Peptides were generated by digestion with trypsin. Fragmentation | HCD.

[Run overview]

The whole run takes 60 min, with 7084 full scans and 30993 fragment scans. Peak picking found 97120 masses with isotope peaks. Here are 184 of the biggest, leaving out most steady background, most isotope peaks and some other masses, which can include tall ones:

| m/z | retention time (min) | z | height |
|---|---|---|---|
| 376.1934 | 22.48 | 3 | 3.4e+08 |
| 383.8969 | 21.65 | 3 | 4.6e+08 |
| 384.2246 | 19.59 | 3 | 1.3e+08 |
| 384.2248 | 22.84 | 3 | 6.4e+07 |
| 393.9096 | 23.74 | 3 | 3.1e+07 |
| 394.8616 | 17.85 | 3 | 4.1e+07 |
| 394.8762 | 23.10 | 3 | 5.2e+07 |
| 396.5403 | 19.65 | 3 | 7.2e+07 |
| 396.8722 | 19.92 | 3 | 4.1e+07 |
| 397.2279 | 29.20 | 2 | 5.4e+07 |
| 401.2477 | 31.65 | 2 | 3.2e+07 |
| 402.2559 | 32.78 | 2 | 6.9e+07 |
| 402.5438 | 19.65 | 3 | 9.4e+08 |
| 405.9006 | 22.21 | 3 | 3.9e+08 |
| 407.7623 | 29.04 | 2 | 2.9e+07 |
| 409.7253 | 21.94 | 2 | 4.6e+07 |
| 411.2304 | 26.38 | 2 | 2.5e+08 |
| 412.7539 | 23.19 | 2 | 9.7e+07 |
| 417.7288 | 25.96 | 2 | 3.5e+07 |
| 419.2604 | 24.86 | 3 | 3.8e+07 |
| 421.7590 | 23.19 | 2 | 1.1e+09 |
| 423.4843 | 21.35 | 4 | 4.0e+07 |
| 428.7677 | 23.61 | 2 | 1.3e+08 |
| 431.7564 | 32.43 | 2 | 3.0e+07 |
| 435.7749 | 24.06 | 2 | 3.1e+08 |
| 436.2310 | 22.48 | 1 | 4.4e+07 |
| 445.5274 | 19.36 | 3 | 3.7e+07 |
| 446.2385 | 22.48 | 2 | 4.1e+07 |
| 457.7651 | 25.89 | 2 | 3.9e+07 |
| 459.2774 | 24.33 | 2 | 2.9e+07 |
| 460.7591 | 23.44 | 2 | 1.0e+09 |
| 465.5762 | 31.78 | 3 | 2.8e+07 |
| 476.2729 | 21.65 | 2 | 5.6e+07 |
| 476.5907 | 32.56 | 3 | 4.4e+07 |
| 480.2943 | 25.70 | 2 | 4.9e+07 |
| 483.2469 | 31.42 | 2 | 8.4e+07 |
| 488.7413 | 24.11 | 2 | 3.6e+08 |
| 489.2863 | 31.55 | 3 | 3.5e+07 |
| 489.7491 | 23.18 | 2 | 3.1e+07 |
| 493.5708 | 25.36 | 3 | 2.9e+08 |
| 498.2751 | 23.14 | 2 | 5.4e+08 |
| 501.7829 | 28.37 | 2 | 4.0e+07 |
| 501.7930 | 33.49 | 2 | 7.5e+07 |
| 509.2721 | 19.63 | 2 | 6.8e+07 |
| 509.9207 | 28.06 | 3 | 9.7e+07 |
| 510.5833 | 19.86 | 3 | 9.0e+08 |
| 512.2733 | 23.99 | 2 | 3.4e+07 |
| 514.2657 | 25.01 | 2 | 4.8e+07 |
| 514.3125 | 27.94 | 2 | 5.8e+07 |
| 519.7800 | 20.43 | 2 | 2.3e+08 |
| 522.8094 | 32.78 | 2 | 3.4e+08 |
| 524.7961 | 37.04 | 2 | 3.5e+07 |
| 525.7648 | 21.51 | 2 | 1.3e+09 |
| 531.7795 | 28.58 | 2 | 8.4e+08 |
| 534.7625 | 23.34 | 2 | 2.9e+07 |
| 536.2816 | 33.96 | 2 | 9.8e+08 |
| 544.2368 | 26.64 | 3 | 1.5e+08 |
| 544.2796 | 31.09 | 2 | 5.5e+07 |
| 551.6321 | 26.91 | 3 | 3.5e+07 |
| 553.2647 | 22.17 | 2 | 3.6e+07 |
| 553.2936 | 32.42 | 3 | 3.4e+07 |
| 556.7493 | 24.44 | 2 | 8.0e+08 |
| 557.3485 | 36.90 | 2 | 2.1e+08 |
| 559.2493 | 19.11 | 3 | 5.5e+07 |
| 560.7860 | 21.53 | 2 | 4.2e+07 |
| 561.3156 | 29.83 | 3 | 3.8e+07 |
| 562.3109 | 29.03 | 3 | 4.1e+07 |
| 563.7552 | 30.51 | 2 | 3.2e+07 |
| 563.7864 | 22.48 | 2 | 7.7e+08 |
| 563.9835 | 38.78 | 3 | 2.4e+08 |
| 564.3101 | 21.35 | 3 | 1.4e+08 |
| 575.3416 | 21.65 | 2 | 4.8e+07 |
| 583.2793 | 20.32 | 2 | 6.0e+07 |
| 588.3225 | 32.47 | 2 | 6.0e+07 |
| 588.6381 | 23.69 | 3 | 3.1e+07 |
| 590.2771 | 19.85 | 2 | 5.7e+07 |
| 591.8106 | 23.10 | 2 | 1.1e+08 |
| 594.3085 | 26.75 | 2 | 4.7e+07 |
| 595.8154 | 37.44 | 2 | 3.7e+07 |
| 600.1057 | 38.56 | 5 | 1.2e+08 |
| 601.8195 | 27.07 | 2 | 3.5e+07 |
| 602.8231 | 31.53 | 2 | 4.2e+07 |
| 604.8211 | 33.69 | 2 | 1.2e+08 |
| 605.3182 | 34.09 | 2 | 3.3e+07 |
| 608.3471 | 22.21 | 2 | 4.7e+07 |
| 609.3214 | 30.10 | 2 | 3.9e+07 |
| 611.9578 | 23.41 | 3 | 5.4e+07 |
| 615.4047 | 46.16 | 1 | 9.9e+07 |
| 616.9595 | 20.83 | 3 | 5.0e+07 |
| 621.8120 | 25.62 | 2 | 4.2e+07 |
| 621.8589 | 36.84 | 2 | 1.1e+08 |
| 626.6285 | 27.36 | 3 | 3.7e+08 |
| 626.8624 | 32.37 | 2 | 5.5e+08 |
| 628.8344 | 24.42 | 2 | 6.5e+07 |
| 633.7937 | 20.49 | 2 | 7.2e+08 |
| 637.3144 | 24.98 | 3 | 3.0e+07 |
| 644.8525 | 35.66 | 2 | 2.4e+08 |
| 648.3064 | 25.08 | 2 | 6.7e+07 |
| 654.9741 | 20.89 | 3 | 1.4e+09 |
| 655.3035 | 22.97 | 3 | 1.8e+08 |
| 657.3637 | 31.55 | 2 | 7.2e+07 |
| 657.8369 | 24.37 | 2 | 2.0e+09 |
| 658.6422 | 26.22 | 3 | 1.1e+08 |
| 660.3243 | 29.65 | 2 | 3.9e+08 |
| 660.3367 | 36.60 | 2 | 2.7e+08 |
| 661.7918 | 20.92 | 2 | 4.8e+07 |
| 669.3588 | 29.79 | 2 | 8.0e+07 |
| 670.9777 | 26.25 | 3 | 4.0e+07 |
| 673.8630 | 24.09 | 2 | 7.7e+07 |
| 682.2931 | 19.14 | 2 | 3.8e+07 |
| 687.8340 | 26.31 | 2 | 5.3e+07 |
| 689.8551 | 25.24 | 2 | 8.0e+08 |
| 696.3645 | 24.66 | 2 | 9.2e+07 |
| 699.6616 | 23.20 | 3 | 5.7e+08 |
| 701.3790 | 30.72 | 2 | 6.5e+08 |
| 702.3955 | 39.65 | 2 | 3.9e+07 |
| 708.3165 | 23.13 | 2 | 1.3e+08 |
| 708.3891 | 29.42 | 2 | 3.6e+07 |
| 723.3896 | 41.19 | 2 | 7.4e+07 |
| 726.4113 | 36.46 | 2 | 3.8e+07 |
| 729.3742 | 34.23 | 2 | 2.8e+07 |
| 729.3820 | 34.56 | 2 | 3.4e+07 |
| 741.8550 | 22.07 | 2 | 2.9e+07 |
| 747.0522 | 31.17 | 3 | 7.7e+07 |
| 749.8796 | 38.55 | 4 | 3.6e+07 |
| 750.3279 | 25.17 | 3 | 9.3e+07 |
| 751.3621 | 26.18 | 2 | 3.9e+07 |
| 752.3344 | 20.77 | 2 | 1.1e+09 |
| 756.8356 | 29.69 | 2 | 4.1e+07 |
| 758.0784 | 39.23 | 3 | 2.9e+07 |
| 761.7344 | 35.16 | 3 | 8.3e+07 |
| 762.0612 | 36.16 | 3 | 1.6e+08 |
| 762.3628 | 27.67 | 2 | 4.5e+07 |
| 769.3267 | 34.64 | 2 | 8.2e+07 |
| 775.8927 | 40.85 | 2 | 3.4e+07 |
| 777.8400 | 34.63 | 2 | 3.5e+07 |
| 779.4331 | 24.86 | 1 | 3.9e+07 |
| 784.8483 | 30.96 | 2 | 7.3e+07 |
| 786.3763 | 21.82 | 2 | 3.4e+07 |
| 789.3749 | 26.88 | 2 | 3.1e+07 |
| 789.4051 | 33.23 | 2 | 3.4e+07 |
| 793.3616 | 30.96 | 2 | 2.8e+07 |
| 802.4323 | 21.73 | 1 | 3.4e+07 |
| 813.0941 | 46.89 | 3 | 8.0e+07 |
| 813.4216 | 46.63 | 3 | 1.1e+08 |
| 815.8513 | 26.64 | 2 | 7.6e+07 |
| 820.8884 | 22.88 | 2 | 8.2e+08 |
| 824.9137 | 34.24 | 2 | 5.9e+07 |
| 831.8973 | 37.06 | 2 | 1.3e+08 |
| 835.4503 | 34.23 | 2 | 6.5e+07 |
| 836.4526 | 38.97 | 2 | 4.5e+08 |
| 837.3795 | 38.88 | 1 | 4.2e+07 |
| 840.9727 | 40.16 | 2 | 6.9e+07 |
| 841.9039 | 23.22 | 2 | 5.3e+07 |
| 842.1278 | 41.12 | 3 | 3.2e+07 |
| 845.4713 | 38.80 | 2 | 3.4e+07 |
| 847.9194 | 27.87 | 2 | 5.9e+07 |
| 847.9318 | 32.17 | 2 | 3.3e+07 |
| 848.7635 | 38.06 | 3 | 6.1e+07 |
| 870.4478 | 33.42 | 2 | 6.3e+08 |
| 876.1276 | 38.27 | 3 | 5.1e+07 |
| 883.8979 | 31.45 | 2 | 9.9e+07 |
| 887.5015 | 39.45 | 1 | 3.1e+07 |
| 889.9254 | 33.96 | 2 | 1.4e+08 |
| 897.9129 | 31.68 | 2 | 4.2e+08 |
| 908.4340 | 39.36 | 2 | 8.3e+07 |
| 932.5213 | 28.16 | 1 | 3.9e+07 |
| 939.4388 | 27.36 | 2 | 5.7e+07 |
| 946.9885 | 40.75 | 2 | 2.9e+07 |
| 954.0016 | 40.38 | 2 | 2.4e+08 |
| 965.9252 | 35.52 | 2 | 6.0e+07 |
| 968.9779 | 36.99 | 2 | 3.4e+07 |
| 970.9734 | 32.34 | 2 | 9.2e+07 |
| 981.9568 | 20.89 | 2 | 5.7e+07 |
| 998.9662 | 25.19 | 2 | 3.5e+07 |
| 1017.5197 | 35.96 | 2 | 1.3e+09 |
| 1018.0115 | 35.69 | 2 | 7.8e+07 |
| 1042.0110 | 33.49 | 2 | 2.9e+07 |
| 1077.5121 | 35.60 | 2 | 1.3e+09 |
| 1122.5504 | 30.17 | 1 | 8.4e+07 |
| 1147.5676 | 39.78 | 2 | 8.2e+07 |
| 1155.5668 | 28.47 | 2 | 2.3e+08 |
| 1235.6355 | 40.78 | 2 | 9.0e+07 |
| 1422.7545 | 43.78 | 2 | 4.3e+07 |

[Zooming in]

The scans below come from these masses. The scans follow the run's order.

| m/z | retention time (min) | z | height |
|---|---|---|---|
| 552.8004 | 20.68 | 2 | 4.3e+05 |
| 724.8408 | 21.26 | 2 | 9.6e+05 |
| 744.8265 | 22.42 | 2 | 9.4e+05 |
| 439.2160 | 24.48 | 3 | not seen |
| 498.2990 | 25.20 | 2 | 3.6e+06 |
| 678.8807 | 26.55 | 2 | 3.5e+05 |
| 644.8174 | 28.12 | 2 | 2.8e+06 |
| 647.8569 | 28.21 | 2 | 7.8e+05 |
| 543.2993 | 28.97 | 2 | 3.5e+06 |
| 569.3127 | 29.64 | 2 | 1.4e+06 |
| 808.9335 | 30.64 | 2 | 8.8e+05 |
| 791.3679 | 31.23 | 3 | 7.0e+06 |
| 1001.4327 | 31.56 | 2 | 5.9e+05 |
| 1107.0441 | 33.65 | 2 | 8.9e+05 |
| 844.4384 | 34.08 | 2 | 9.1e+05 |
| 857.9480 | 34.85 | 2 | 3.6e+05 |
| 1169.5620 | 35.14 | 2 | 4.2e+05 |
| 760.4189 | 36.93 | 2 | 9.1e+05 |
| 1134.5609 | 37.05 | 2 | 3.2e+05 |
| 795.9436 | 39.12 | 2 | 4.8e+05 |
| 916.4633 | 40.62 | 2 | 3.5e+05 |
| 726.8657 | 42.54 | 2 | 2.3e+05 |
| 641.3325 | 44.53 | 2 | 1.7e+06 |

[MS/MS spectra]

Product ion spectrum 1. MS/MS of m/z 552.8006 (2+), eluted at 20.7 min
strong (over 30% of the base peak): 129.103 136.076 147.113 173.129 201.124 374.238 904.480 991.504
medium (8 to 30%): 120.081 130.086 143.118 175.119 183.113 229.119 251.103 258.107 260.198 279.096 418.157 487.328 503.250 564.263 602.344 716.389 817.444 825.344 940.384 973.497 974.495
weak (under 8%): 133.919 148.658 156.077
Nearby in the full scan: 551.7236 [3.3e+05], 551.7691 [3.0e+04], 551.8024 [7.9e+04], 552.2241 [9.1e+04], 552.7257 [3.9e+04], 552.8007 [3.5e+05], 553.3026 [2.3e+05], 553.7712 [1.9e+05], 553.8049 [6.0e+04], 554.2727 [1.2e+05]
Top candidate: ISSTNDINLK (99%)
Peak annotations: 129.103 [y1-H2O+] | 130.086 [y1-NH3+] | 147.113 [y1+] | 173.129 [a2+] | 183.113 [b2-H2O+] | 201.124 [b2+] | 229.119 [internal-DI] | 260.198 [y2+] | 374.238 [y3+] | 418.157 [internal-STND] | 487.328 [y4+] | 503.250 [b5+] | 602.344 [y5+] | 716.389 [y6+] | 817.444 [y7+] | 904.480 [y8+] | 973.497 [y9-H2O+] | 974.495 [y9-NH3+] | 991.504 [y9+]

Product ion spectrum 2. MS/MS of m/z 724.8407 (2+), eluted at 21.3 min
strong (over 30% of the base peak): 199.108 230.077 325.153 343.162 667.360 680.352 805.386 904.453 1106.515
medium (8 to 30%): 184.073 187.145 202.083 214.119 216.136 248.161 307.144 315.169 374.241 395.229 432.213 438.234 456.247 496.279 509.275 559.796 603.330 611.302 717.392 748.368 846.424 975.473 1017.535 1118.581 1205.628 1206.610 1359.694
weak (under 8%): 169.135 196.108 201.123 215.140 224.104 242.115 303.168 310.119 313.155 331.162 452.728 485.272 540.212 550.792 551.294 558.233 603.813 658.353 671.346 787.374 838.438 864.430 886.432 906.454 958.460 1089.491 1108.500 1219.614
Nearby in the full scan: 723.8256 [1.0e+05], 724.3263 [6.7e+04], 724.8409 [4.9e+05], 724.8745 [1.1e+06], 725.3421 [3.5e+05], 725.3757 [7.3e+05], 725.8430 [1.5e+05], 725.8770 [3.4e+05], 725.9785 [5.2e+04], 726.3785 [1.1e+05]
Top candidate: NDIMEENTQNLK (99%)
Peak annotations: 202.083 [a2+] | 230.077 [b2+] | 315.169 [a3+] | 325.153 [b3-H2O+] | 343.162 [b3+] | 374.241 [y3+] | 485.272 [y4-NH3+] | 717.392 [y6+] | 846.424 [y7+] | 958.460 [y8-NH3+] | 975.473 [y8+] | 1089.491 [y9-NH3+] | 1106.515 [y9+] | 1219.614 [y10+]

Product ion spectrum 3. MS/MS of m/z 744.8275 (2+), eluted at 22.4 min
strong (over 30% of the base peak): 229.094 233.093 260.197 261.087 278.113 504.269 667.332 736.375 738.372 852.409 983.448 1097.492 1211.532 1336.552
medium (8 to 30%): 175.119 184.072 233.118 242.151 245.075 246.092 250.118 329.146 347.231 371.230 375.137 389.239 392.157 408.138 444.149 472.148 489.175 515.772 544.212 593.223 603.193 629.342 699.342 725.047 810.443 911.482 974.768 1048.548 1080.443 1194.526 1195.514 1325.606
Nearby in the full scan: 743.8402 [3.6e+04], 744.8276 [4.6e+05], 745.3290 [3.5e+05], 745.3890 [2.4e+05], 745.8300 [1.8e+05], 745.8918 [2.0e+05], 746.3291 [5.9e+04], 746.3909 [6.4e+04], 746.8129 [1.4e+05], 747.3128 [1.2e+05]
Top candidate: YNNNMNAYDEIK (99%)
Peak annotations: 229.094 [internal-NN] | 245.075 [internal-DE] | 246.092 [internal-NM] | 250.118 [a2+] | 260.197 [y2+] | 261.087 [b2-NH3+] | 278.113 [b2+] | 371.230 [y3-H2O+] | 389.239 [y3+] | 392.157 [b3+] | 408.138 [internal-YDE] | 489.175 [b4-NH3+] | 504.269 [y4+] | 667.332 [y5+] | 738.372 [y6+] | 852.409 [y7+] | 983.448 [y8+] | 1097.492 [y9+] | 1211.532 [y10+]
Likely interfering peptide: EAAGIHTTTFNSIK, charge 2, m/z 745.39; its peaks: 329.146 [b4+] | 347.231 [y3+] | 911.482 [y8+] | 1048.548 [y9+]

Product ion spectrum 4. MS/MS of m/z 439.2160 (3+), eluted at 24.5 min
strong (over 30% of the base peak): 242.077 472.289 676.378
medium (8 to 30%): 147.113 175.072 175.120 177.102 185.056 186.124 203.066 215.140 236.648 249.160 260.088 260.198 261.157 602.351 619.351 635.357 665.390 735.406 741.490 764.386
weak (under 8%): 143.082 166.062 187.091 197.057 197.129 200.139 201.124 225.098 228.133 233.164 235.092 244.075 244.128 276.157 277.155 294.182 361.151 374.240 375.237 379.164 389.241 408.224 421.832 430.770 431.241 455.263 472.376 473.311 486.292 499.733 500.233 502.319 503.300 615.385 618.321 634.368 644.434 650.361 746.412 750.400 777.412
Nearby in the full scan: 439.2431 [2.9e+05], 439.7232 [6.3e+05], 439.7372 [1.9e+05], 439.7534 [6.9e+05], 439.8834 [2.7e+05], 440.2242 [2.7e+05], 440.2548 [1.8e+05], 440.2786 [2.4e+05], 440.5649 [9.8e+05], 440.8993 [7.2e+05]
Top candidate: not identified

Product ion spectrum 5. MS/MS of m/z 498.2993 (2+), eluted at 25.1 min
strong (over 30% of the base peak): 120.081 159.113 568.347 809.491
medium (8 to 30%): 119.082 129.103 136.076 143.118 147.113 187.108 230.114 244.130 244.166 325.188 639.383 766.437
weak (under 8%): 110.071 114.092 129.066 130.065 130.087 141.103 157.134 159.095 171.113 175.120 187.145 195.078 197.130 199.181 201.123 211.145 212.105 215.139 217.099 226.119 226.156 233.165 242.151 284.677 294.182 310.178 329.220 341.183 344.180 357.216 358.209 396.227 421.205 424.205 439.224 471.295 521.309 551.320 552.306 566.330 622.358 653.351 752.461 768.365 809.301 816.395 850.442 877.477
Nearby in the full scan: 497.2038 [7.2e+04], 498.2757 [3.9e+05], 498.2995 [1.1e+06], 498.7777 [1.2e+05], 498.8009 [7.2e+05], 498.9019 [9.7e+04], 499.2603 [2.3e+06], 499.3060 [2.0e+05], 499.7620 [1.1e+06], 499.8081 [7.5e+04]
Top candidate: SVGIAPLNPK (90%)
Peak annotations: 129.103 [y1-H2O+] | 130.087 [y1-NH3+] | 143.118 [internal-GI-CO] | 147.113 [y1+] | 159.113 [a2+] | 171.113 [internal-GI] | 187.108 [b2+] | 211.145 [internal-PL] | 212.105 [internal-NP] | 226.119 [b3-H2O+] | 226.156 [y2-H2O+] | 242.151 [internal-GIA] | 244.130 [b3+] | 244.166 [y2+] | 284.677 [y5++] | 325.188 [internal-PLN] | 329.220 [a4+] | 341.183 [y3-NH3+] | 357.216 [b4+] | 358.209 [y3+] | 396.227 [internal-APLN] | 471.295 [y4+] | 551.320 [y5-NH3+] | 568.347 [y5+] | 622.358 [y6-NH3+] | 639.383 [y6+] | 752.461 [y7+] | 809.491 [y8+]

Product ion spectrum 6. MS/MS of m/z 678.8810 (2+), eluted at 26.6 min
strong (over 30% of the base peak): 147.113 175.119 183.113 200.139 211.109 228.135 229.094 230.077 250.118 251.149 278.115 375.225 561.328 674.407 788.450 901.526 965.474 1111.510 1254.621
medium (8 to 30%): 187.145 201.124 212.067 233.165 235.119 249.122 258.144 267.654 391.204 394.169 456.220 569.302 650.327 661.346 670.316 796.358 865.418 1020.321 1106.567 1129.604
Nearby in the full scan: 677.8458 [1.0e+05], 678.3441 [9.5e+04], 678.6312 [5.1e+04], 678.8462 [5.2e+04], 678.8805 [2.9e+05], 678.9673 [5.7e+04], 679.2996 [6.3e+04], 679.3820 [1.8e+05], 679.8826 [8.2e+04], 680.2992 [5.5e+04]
Top candidate: INNNINISVVEK (99%)
Peak annotations: 147.113 [y1+] | 183.113 [internal-IS-H2O] | 200.139 [a2+] | 201.124 [internal-IS] | 211.109 [b2-NH3+] | 228.135 [b2+] | 229.094 [internal-NN] | 258.144 [y2-H2O+] | 375.225 [y3+] | 456.220 [b4+] | 561.328 [y5+] | 569.302 [b5+] | 674.407 [y6+] | 788.450 [y7+] | 901.526 [y8+] | 1129.604 [y10+]

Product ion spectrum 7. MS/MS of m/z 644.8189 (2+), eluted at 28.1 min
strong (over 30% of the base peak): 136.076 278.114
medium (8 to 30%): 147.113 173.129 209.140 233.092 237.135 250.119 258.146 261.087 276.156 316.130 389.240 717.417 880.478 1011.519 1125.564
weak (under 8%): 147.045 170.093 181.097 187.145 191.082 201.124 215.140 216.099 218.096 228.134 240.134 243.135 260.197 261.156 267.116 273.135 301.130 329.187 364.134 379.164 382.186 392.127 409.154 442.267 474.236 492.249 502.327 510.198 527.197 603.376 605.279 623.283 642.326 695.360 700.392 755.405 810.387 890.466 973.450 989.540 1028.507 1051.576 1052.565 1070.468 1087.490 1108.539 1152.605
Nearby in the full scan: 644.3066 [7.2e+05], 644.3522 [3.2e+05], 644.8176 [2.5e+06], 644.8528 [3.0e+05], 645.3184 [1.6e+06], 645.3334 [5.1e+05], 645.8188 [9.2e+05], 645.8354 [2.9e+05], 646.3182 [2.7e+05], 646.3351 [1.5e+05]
Top candidate: YNMYNTLIEK (99%)
Peak annotations: 136.076 [immonium Y] | 147.113 [y1+] | 187.145 [internal-TL-CO] | 215.140 [internal-TL] | 216.099 [internal-NT] | 243.135 [internal-IE] | 250.119 [a2+] | 258.146 [y2-H2O+] | 261.087 [b2-NH3+] | 276.156 [y2+] | 278.114 [b2+] | 379.164 [internal-YNT] | 389.240 [y3+] | 392.127 [b3-NH3+] | 409.154 [b3+] | 442.267 [internal-NTLI] | 492.249 [internal-YNTL] | 502.327 [y4+] | 603.376 [y5+] | 700.392 [y6-NH3+] | 717.417 [y6+] | 880.478 [y7+] | 1011.519 [y8+] | 1108.539 [y9-NH3+] | 1125.564 [y9+]
Likely interfering peptide: HYVLEIMEQK, charge 2, m/z 645.33; its peaks: 301.130 [b2+] | 642.326 [b5+] | 755.405 [b6+] | 890.466 [y7+] | 989.540 [y8+] | 1152.605 [y9+]

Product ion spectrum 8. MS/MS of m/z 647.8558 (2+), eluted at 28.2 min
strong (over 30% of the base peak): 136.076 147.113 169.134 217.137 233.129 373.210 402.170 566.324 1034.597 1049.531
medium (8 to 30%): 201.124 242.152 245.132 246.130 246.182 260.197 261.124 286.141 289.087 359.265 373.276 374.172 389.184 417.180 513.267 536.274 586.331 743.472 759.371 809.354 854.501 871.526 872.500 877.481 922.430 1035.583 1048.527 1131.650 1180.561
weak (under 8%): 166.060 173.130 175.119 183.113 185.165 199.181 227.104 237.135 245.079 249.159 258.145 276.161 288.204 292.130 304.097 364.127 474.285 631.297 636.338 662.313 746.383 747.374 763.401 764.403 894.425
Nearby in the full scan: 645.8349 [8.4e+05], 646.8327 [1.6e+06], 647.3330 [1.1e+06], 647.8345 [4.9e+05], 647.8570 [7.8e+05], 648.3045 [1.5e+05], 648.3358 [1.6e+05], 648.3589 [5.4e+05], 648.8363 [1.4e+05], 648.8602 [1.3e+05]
Top candidate: YPYQEQIIIK (99%)
Peak annotations: 136.076 [immonium Y] | 147.113 [y1+] | 233.129 [a2+] | 260.197 [y2+] | 261.124 [b2+] | 373.276 [y3+] | 389.184 [internal-PYQ] | 566.324 [y9++] | 743.472 [y6+] | 759.371 [internal-PYQEQI] | 809.354 [b6+] | 854.501 [y7-NH3+] | 871.526 [y7+] | 922.430 [b7+] | 1034.597 [y8+] | 1131.650 [y9+]

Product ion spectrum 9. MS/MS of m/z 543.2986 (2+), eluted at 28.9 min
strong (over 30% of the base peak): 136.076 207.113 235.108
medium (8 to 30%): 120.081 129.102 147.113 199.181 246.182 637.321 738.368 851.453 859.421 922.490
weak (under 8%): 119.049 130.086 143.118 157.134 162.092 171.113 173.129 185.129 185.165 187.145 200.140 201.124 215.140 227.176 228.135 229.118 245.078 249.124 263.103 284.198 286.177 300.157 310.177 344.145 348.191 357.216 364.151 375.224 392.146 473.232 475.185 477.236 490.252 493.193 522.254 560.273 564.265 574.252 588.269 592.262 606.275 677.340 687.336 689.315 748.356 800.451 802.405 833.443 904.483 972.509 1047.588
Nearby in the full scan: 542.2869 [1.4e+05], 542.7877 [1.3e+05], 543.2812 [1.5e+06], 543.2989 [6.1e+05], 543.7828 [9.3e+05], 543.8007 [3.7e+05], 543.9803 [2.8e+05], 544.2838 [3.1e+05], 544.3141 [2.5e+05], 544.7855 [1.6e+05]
Top candidate: LIGIESYYK (99%)
Peak annotations: 129.102 [y1-H2O+] | 130.086 [y1-NH3+] | 136.076 [immonium Y] | 147.113 [y1+] | 199.181 [a2+] | 227.176 [b2+] | 284.198 [b3+] | 300.157 [internal-GIE] | 310.177 [y2+] | 560.273 [y4+] | 689.315 [y5+] | 802.405 [y6+] | 859.421 [y7+] | 972.509 [y8+]
Likely interfering peptide: YALTFDEVK, charge 2, m/z 543.28; its peaks: 235.108 [b2+] | 246.182 [y2+] | 348.191 [b3+] | 375.224 [y3+] | 490.252 [y4+] | 637.321 [y5+] | 738.368 [y6+] | 851.453 [y7+] | 922.490 [y8+]

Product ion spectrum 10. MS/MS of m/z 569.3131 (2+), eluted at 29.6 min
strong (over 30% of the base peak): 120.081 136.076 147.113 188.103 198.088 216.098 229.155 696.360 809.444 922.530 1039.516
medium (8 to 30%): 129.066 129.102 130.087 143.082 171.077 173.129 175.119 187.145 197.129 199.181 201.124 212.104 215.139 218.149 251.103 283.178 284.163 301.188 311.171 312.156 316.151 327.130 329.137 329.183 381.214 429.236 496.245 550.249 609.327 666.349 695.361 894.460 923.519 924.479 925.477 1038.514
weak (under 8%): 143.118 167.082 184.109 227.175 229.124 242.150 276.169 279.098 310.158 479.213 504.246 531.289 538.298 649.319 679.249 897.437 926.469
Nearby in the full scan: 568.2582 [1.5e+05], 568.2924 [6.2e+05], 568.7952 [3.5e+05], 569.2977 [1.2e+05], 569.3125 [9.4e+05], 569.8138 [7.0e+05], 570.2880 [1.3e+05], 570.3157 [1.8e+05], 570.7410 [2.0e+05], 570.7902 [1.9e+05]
Top candidate: NTLISLDYAK (99%)
Peak annotations: 129.102 [y1-H2O+] | 130.087 [y1-NH3+] | 136.076 [immonium Y] | 147.113 [y1+] | 187.145 [internal-TL-CO] | 188.103 [a2+] | 197.129 [internal-TL-H2O] | 198.088 [b2-H2O+] | 199.181 [internal-LI-CO] | 201.124 [y2-NH3+] | 215.139 [internal-TL] | 216.098 [b2+] | 218.149 [y2+] | 227.175 [internal-LI] | 251.103 [internal-DY-CO] | 279.098 [internal-DY] | 301.188 [a3+] | 311.171 [b3-H2O+] | 312.156 [b3-NH3+] | 316.151 [internal-SLD] | 329.183 [b3+] | 381.214 [y3+] | 429.236 [internal-ISLD] | 479.213 [y4-NH3+] | 496.245 [y4+] | 609.327 [y5+] | 696.360 [y6+] | 809.444 [y7+] | 922.530 [y8+]

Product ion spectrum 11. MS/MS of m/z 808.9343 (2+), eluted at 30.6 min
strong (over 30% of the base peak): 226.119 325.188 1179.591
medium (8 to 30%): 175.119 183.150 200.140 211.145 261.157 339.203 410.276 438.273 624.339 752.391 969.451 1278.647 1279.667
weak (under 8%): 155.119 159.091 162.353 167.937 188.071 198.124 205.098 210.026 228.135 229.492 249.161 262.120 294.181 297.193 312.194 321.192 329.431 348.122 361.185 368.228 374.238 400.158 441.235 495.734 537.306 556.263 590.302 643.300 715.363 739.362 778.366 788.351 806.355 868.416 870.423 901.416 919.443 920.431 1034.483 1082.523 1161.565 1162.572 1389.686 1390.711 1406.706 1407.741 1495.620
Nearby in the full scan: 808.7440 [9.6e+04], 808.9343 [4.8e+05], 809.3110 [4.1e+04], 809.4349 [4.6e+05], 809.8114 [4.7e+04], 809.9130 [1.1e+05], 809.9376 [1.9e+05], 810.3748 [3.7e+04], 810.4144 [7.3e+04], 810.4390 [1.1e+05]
Top candidate: IPQVPITEDSYLNK (99%)
Peak annotations: 183.150 [a2+] | 198.124 [internal-PQ-CO] | 200.140 [internal-QV-CO] | 211.145 [b2+] | 226.119 [internal-PQ] | 228.135 [internal-QV] | 261.157 [y2+] | 294.181 [internal-PIT-H2O] | 312.194 [internal-PIT] | 321.192 [b3-H2O+] | 325.188 [internal-PQV] | 339.203 [b3+] | 374.238 [y3+] | 410.276 [a4+] | 438.273 [b4+] | 441.235 [internal-PITE] | 537.306 [y4+] | 556.263 [internal-PITED] | 590.302 [y10++] | 624.339 [y5+] | 643.300 [internal-PITEDS] | 739.362 [y6+] | 752.391 [y13++] | 868.416 [y7+] | 969.451 [y8+] | 1082.523 [y9+] | 1161.565 [y10-H2O+] | 1162.572 [y10-NH3+] | 1179.591 [y10+] | 1278.647 [y11+] | 1389.686 [y12-NH3+] | 1406.706 [y12+]

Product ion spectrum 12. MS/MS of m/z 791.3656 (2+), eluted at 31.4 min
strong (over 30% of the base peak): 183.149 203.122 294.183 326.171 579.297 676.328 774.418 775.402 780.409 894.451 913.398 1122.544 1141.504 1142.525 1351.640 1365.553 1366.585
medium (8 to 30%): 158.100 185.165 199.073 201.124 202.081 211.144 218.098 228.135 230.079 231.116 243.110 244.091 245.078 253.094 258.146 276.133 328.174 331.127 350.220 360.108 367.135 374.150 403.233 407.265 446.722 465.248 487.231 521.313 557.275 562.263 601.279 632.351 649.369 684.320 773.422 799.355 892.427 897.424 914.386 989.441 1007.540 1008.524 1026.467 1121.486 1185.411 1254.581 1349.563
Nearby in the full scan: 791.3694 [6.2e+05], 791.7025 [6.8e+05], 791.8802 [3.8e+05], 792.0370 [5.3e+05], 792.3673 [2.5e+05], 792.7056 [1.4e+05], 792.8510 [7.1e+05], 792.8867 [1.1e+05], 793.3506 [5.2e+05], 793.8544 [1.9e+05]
Top candidate: TNDEDINMQNLFK (99%)
Peak annotations: 199.073 [b2-NH3+] | 294.183 [y2+] | 331.127 [b3+] | 407.265 [y3+] | 521.313 [y4+] | 632.351 [y5-NH3+] | 649.369 [y5+] | 780.409 [y6+] | 894.451 [y7+] | 1007.540 [y8+]

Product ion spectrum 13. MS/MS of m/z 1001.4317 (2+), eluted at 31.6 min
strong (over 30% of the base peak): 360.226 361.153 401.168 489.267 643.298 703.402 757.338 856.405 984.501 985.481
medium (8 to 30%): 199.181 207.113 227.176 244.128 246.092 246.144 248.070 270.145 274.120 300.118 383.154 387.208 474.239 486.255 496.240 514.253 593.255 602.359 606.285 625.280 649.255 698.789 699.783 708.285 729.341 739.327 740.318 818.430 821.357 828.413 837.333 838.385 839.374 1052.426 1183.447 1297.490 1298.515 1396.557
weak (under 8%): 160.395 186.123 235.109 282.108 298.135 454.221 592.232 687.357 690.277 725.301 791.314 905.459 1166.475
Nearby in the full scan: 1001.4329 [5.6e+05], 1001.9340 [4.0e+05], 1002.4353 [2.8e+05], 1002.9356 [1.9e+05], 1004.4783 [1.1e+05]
Top candidate: SFDKDDESQMNVSC[+57.0215]LLN (99%)
Peak annotations: 207.113 [a2+] | 235.109 [b2+] | 246.144 [y2+] | 592.232 [b10++] | 593.255 [b5+] | 606.285 [y5+] | 649.255 [b11++] | 687.357 [y6-H2O+] | 690.277 [b6-H2O+] | 698.789 [b12++] | 708.285 [b6+] | 837.333 [b7+] | 1052.426 [b9+] | 1183.447 [b10+] | 1297.490 [b11+] | 1396.557 [b12+]

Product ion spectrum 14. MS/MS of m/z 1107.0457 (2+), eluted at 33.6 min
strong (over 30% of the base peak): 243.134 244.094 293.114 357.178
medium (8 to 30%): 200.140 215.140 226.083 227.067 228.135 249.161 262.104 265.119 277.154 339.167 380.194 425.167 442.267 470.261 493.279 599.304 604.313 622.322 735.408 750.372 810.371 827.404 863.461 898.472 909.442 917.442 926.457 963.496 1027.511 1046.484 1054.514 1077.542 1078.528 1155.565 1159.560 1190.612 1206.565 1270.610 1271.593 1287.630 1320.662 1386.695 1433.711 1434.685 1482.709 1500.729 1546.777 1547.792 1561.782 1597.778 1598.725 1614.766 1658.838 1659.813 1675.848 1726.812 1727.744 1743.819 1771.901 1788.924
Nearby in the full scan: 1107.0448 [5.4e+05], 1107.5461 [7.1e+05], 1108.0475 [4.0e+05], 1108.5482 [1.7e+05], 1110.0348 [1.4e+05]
Top candidate: LENLENNVQLEHLELYEN (99%)
Peak annotations: 200.140 [internal-NL-CO] | 215.140 [a2+] | 228.135 [internal-NL] | 243.134 [b2+] | 244.094 [y2-H2O+] | 249.161 [internal-LY-CO] | 262.104 [y2+] | 265.119 [internal-YE-CO] | 277.154 [internal-LY] | 293.114 [internal-YE] | 339.167 [b3-H2O+] | 357.178 [b3+] | 380.194 [internal-LEH] | 425.167 [y3+] | 442.267 [a4+] | 470.261 [b4+] | 493.279 [internal-LEHL] | 599.304 [b5+] | 810.371 [b7-NH3+] | 827.404 [b7+] | 909.442 [b8-NH3+] | 917.442 [y7+] | 926.457 [b8+] | 1046.484 [y8+] | 1054.514 [b9+] | 1159.560 [y9+] | 1270.610 [y10-NH3+] | 1287.630 [y10+] | 1386.695 [y11+] | 1433.711 [b12+] | 1482.709 [y12-H2O+] | 1500.729 [y12+] | 1546.777 [b13+] | 1547.792 [b13+ M+1] | 1597.778 [y13-NH3+] | 1614.766 [y13+] | 1675.848 [b14+] | 1726.812 [y14-NH3+] | 1743.819 [y14+] | 1771.901 [b15-NH3+] | 1788.924 [b15+]

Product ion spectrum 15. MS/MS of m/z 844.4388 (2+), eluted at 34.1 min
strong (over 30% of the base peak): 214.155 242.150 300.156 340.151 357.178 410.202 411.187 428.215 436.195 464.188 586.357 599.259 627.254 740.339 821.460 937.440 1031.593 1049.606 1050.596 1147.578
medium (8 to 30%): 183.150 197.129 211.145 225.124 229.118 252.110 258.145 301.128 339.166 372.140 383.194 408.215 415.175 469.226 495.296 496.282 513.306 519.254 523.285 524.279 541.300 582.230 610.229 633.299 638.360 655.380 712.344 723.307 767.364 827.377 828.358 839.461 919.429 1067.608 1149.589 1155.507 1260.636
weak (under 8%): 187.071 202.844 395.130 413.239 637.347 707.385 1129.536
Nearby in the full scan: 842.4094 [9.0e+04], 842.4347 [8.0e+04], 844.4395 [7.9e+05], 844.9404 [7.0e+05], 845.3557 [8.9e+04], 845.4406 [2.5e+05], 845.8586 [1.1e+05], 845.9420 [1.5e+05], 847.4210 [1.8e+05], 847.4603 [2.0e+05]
Top candidate: QLDALPIPSS[+79.9663]PTLQK (95%)
Peak annotations: 183.150 [internal-LP-CO] | 187.071 [internal-DA] | 211.145 [internal-LP] | 214.155 [a2+] | 225.124 [b2-NH3+] | 229.118 [internal-LD] | 242.150 [b2+] | 258.145 [y2-NH3+] | 300.156 [internal-LDA] | 339.166 [b3-H2O+] | 340.151 [b3-NH3+] | 357.178 [b3+] | 410.202 [b4-H2O+] | 411.187 [b4-NH3+] | 413.239 [internal-LDAL] | 428.215 [b4+] | 469.226 [y8++] | 513.306 [a5+] | 523.285 [b5-H2O+] | 541.300 [b5+] | 586.357 [y5+] | 655.380 [y6-H3PO4+] | 839.461 [y8-H3PO4+] | 919.429 [y8-H2O+] | 937.440 [y8+] | 1049.606 [y10-H3PO4+] | 1147.578 [y10+]

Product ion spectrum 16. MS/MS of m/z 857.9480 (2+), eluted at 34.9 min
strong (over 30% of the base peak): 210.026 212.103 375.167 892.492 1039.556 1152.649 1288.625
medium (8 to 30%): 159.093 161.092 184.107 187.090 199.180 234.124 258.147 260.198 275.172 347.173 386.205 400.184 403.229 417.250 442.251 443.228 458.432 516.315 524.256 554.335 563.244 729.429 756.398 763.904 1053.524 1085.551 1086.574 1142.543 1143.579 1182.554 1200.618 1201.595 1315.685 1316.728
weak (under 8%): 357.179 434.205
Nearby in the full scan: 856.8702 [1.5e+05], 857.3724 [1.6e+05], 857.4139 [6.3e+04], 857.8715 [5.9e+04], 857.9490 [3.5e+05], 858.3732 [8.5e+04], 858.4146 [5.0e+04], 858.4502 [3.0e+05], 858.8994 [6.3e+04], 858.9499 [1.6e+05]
Top candidate: TSPNYIFYNVIQQK (99%)
Peak annotations: 161.092 [a2+] | 184.107 [internal-PN-CO] | 212.103 [internal-PN] | 258.147 [a3+] | 275.172 [y2+] | 375.167 [internal-PNY] | 386.205 [y3-NH3+] | 400.184 [b4+] | 403.229 [y3+] | 516.315 [y4+] | 563.244 [b5+] | 729.429 [y6+] | 763.904 [y12++] | 892.492 [y7+] | 1039.556 [y8+] | 1152.649 [y9+] | 1182.554 [b10-NH3+]

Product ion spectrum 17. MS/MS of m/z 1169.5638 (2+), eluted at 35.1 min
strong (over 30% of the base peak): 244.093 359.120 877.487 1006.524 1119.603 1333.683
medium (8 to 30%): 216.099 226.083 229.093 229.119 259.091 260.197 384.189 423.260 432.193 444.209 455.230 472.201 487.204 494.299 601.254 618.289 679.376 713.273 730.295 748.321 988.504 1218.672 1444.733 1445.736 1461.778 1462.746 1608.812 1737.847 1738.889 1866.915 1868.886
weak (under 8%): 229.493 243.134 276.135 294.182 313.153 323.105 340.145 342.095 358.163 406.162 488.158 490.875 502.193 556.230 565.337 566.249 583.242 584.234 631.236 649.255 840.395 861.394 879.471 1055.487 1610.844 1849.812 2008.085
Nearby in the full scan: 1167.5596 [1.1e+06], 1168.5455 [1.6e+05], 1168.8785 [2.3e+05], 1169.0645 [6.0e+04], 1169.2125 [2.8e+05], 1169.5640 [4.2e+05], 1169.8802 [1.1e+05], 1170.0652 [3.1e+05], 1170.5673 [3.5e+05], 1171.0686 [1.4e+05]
Top candidate: NEDIEEFQDVIEPTNAAYIK (99%)
Peak annotations: 216.099 [a2+] | 226.083 [b2-H2O+] | 229.119 [internal-DI] | 243.134 [internal-IE] | 244.093 [b2+] | 259.091 [internal-EE] | 260.197 [y2+] | 276.135 [internal-FQ] | 313.153 [internal-PTN] | 342.095 [b3-NH3+] | 358.163 [internal-EDI] | 359.120 [b3+] | 384.189 [internal-PTNA] | 406.162 [internal-EEF] | 423.260 [y3+] | 444.209 [a4+] | 472.201 [b4+] | 487.204 [internal-EDIE] | 494.299 [y4+] | 565.337 [y5+] | 583.242 [b5-H2O+] | 601.254 [b5+] | 618.289 [internal-PTNAAY] | 679.376 [y6+] | 713.273 [b6-NH3+] | 730.295 [b6+] | 877.487 [y8+] | 988.504 [y9-H2O+] | 1006.524 [y9+] | 1119.603 [y10+] | 1218.672 [y11+] | 1333.683 [y12+] | 1444.733 [y13-NH3+] | 1445.736 [y13-NH3+ M+1] | 1461.778 [y13+] | 1608.812 [y14+] | 1737.847 [y15+] | 1866.915 [y16+]

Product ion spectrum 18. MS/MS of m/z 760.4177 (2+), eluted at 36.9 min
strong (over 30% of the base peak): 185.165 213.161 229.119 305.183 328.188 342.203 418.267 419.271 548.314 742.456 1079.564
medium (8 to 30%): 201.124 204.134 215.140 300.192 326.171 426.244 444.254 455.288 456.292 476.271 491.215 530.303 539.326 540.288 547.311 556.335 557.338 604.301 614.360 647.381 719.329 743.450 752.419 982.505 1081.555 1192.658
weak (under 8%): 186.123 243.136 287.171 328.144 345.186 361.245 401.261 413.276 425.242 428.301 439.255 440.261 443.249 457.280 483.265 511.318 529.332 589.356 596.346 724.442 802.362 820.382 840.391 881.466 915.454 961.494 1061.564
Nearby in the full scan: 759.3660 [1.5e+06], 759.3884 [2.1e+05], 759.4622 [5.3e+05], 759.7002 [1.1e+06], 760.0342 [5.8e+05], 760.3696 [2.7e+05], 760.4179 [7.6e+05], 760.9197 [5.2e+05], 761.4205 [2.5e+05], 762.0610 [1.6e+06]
Top candidate: IDVIPTEYIDTIK (99%)
Peak annotations: 201.124 [a2+] | 229.119 [b2+] | 300.192 [a3+] | 328.188 [b3+] | 361.245 [y3+] | 425.242 [internal-DVIP] | 443.249 [internal-IDTI] | 476.271 [y4+] | 491.215 [internal-PTEY] | 540.288 [y9++] | 589.356 [y5+] | 604.301 [internal-PTEYI] | 719.329 [internal-PTEYID] | 752.419 [y6+] | 881.466 [y7+] | 982.505 [y8+] | 1061.564 [y9-H2O+] | 1079.564 [y9+] | 1192.658 [y10+]

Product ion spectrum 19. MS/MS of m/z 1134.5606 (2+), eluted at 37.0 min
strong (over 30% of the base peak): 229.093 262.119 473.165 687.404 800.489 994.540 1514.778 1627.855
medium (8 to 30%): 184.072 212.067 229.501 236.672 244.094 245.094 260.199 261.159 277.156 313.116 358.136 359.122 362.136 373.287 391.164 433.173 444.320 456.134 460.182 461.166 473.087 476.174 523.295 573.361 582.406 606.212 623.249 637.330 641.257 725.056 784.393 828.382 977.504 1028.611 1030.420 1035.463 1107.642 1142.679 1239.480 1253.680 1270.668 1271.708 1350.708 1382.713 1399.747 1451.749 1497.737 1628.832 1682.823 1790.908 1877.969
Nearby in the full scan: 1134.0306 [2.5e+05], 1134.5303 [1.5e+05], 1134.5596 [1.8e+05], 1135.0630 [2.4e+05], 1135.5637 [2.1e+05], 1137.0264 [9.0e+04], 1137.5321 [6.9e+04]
Top candidate: FNESYLDEQNDIINEALIK (99%)
Peak annotations: 244.094 [internal-NE] | 245.094 [b2-NH3+] | 260.199 [y2+] | 262.119 [b2+] | 277.156 [internal-YL] | 358.136 [internal-QND] | 373.287 [y3+] | 391.164 [b3+] | 444.320 [y4+] | 460.182 [b4-H2O+] | 461.166 [b4-NH3+] | 573.361 [y5+] | 623.249 [b5-H2O+] | 641.257 [b5+] | 687.404 [y6+] | 800.489 [y7+] | 1028.611 [y9+] | 1253.680 [y11-NH3+] | 1382.713 [y12-NH3+] | 1399.747 [y12+] | 1497.737 [y13-NH3+] | 1514.778 [y13+] | 1627.855 [y14+] | 1790.908 [y15+] | 1877.969 [y16+]

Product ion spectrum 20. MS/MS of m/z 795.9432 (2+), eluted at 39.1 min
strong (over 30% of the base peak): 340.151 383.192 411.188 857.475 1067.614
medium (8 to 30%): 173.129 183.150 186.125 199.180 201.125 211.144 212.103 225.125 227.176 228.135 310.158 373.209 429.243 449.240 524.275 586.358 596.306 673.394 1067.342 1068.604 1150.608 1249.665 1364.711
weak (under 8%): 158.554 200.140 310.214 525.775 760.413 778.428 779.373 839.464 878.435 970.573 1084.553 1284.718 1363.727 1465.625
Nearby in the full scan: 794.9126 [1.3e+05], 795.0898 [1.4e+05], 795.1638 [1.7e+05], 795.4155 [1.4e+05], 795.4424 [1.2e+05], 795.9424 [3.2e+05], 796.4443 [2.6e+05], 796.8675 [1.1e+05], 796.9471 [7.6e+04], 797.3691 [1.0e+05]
Top candidate: [-17.0265]-QLDALPIPSSPTLQK (99%)
Peak annotations: 183.150 [internal-LP-CO] | 211.144 [internal-LP] | 225.125 [b2+] | 340.151 [b3+] | 383.192 [a4+] | 411.188 [b4+] | 429.243 [y8++] | 524.275 [b5+] | 586.358 [y5+] | 673.394 [y6+] | 760.413 [y7+] | 839.464 [y8-H2O+] | 857.475 [y8+] | 970.573 [y9+] | 1067.614 [y10+]

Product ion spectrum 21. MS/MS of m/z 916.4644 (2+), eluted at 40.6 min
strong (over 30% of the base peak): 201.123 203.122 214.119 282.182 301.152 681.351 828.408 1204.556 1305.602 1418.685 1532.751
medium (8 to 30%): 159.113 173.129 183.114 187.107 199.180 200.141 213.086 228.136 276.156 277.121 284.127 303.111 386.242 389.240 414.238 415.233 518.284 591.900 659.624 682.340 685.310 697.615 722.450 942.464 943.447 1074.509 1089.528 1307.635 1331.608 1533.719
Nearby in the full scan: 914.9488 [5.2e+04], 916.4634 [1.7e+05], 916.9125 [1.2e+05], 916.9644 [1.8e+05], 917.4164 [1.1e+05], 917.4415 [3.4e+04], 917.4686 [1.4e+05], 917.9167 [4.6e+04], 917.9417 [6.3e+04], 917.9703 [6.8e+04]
Top candidate: ISVNLTDFNFYEIEK (99%)
Peak annotations: 159.113 [internal-SV-CO] | 173.129 [a2+] | 183.114 [b2-H2O+] | 187.107 [internal-SV] | 200.141 [internal-NL-CO] | 201.123 [b2+] | 214.119 [internal-VN] | 228.136 [internal-NL] | 276.156 [y2+] | 282.182 [b3-H2O+] | 301.152 [internal-SVN] | 386.242 [a4+] | 389.240 [y3+] | 414.238 [b4+] | 518.284 [y4+] | 681.351 [y5+] | 828.408 [y6+] | 942.464 [y7+] | 1089.528 [y8+] | 1204.556 [y9+] | 1305.602 [y10+] | 1418.685 [y11+]

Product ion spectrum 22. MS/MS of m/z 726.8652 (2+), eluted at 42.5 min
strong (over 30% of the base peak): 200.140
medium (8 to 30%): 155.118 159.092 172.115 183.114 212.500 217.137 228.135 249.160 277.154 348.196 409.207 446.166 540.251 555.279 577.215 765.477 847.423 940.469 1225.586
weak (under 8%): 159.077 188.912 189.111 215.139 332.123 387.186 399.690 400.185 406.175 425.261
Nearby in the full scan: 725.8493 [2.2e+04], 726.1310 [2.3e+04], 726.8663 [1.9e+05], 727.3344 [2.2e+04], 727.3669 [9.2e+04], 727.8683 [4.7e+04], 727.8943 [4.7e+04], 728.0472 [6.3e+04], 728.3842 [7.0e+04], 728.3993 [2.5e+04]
Top candidate: NIGDITIWMFDK (90%)
Peak annotations: 159.092 [immonium W] | 200.140 [a2+] | 215.139 [internal-IT] | 228.135 [b2+] | 387.186 [internal-GDIT] | 400.185 [b4+] | 409.207 [y3+] | 540.251 [y4+] | 940.469 [y7+] | 1225.586 [y10+]

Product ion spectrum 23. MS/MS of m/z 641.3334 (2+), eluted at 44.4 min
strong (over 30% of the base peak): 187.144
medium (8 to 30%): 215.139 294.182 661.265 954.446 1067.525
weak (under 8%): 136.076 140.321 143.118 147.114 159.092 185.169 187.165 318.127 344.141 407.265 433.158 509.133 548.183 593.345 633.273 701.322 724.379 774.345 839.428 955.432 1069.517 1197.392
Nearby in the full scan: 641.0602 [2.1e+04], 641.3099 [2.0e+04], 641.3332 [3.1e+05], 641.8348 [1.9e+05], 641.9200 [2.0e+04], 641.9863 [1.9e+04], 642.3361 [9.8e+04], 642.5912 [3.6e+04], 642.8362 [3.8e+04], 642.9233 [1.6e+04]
Top candidate: TLLDDMWIFK (99%)
Peak annotations: 147.114 [y1+] | 159.092 [immonium W] | 187.144 [a2+] | 215.139 [b2+] | 294.182 [y2+] | 318.127 [internal-MW] | 407.265 [y3+] | 433.158 [internal-DMW] | 548.183 [internal-DDMW] | 593.345 [y4+] | 724.379 [y5+] | 954.446 [y7+] | 1067.525 [y8+]

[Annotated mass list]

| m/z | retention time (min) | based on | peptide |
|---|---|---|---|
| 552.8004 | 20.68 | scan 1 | ISSTNDINLK |
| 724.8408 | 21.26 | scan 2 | NDIMEENTQNLK |
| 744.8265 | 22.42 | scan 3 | YNNNMNAYDEIK |
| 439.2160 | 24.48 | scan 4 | unknown |
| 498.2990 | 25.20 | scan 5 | SVGIAPLNPK |
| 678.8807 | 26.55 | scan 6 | INNNINISVVEK |
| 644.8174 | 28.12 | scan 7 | YNMYNTLIEK |
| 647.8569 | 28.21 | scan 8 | YPYQEQIIIK |
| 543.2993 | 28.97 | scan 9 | LIGIESYYK |
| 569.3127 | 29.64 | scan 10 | NTLISLDYAK |
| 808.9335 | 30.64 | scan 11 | IPQVPITEDSYLNK |
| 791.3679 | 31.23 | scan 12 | TNDEDINMQNLFK |
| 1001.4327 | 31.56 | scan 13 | SFDKDDESQMNVSC[+57.0215]LLN |
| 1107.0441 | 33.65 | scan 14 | LENLENNVQLEHLELYEN |
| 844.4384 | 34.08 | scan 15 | QLDALPIPSS[+79.9663]PTLQK |
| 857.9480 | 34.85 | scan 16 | TSPNYIFYNVIQQK |
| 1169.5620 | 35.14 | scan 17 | NEDIEEFQDVIEPTNAAYIK |
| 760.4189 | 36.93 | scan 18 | IDVIPTEYIDTIK |
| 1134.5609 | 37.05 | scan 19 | FNESYLDEQNDIINEALIK |
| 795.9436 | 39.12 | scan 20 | [-17.0265]-QLDALPIPSSPTLQK |
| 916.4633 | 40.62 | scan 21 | ISVNLTDFNFYEIEK |
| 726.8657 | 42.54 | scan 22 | NIGDITIWMFDK |
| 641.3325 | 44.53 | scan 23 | TLLDDMWIFK |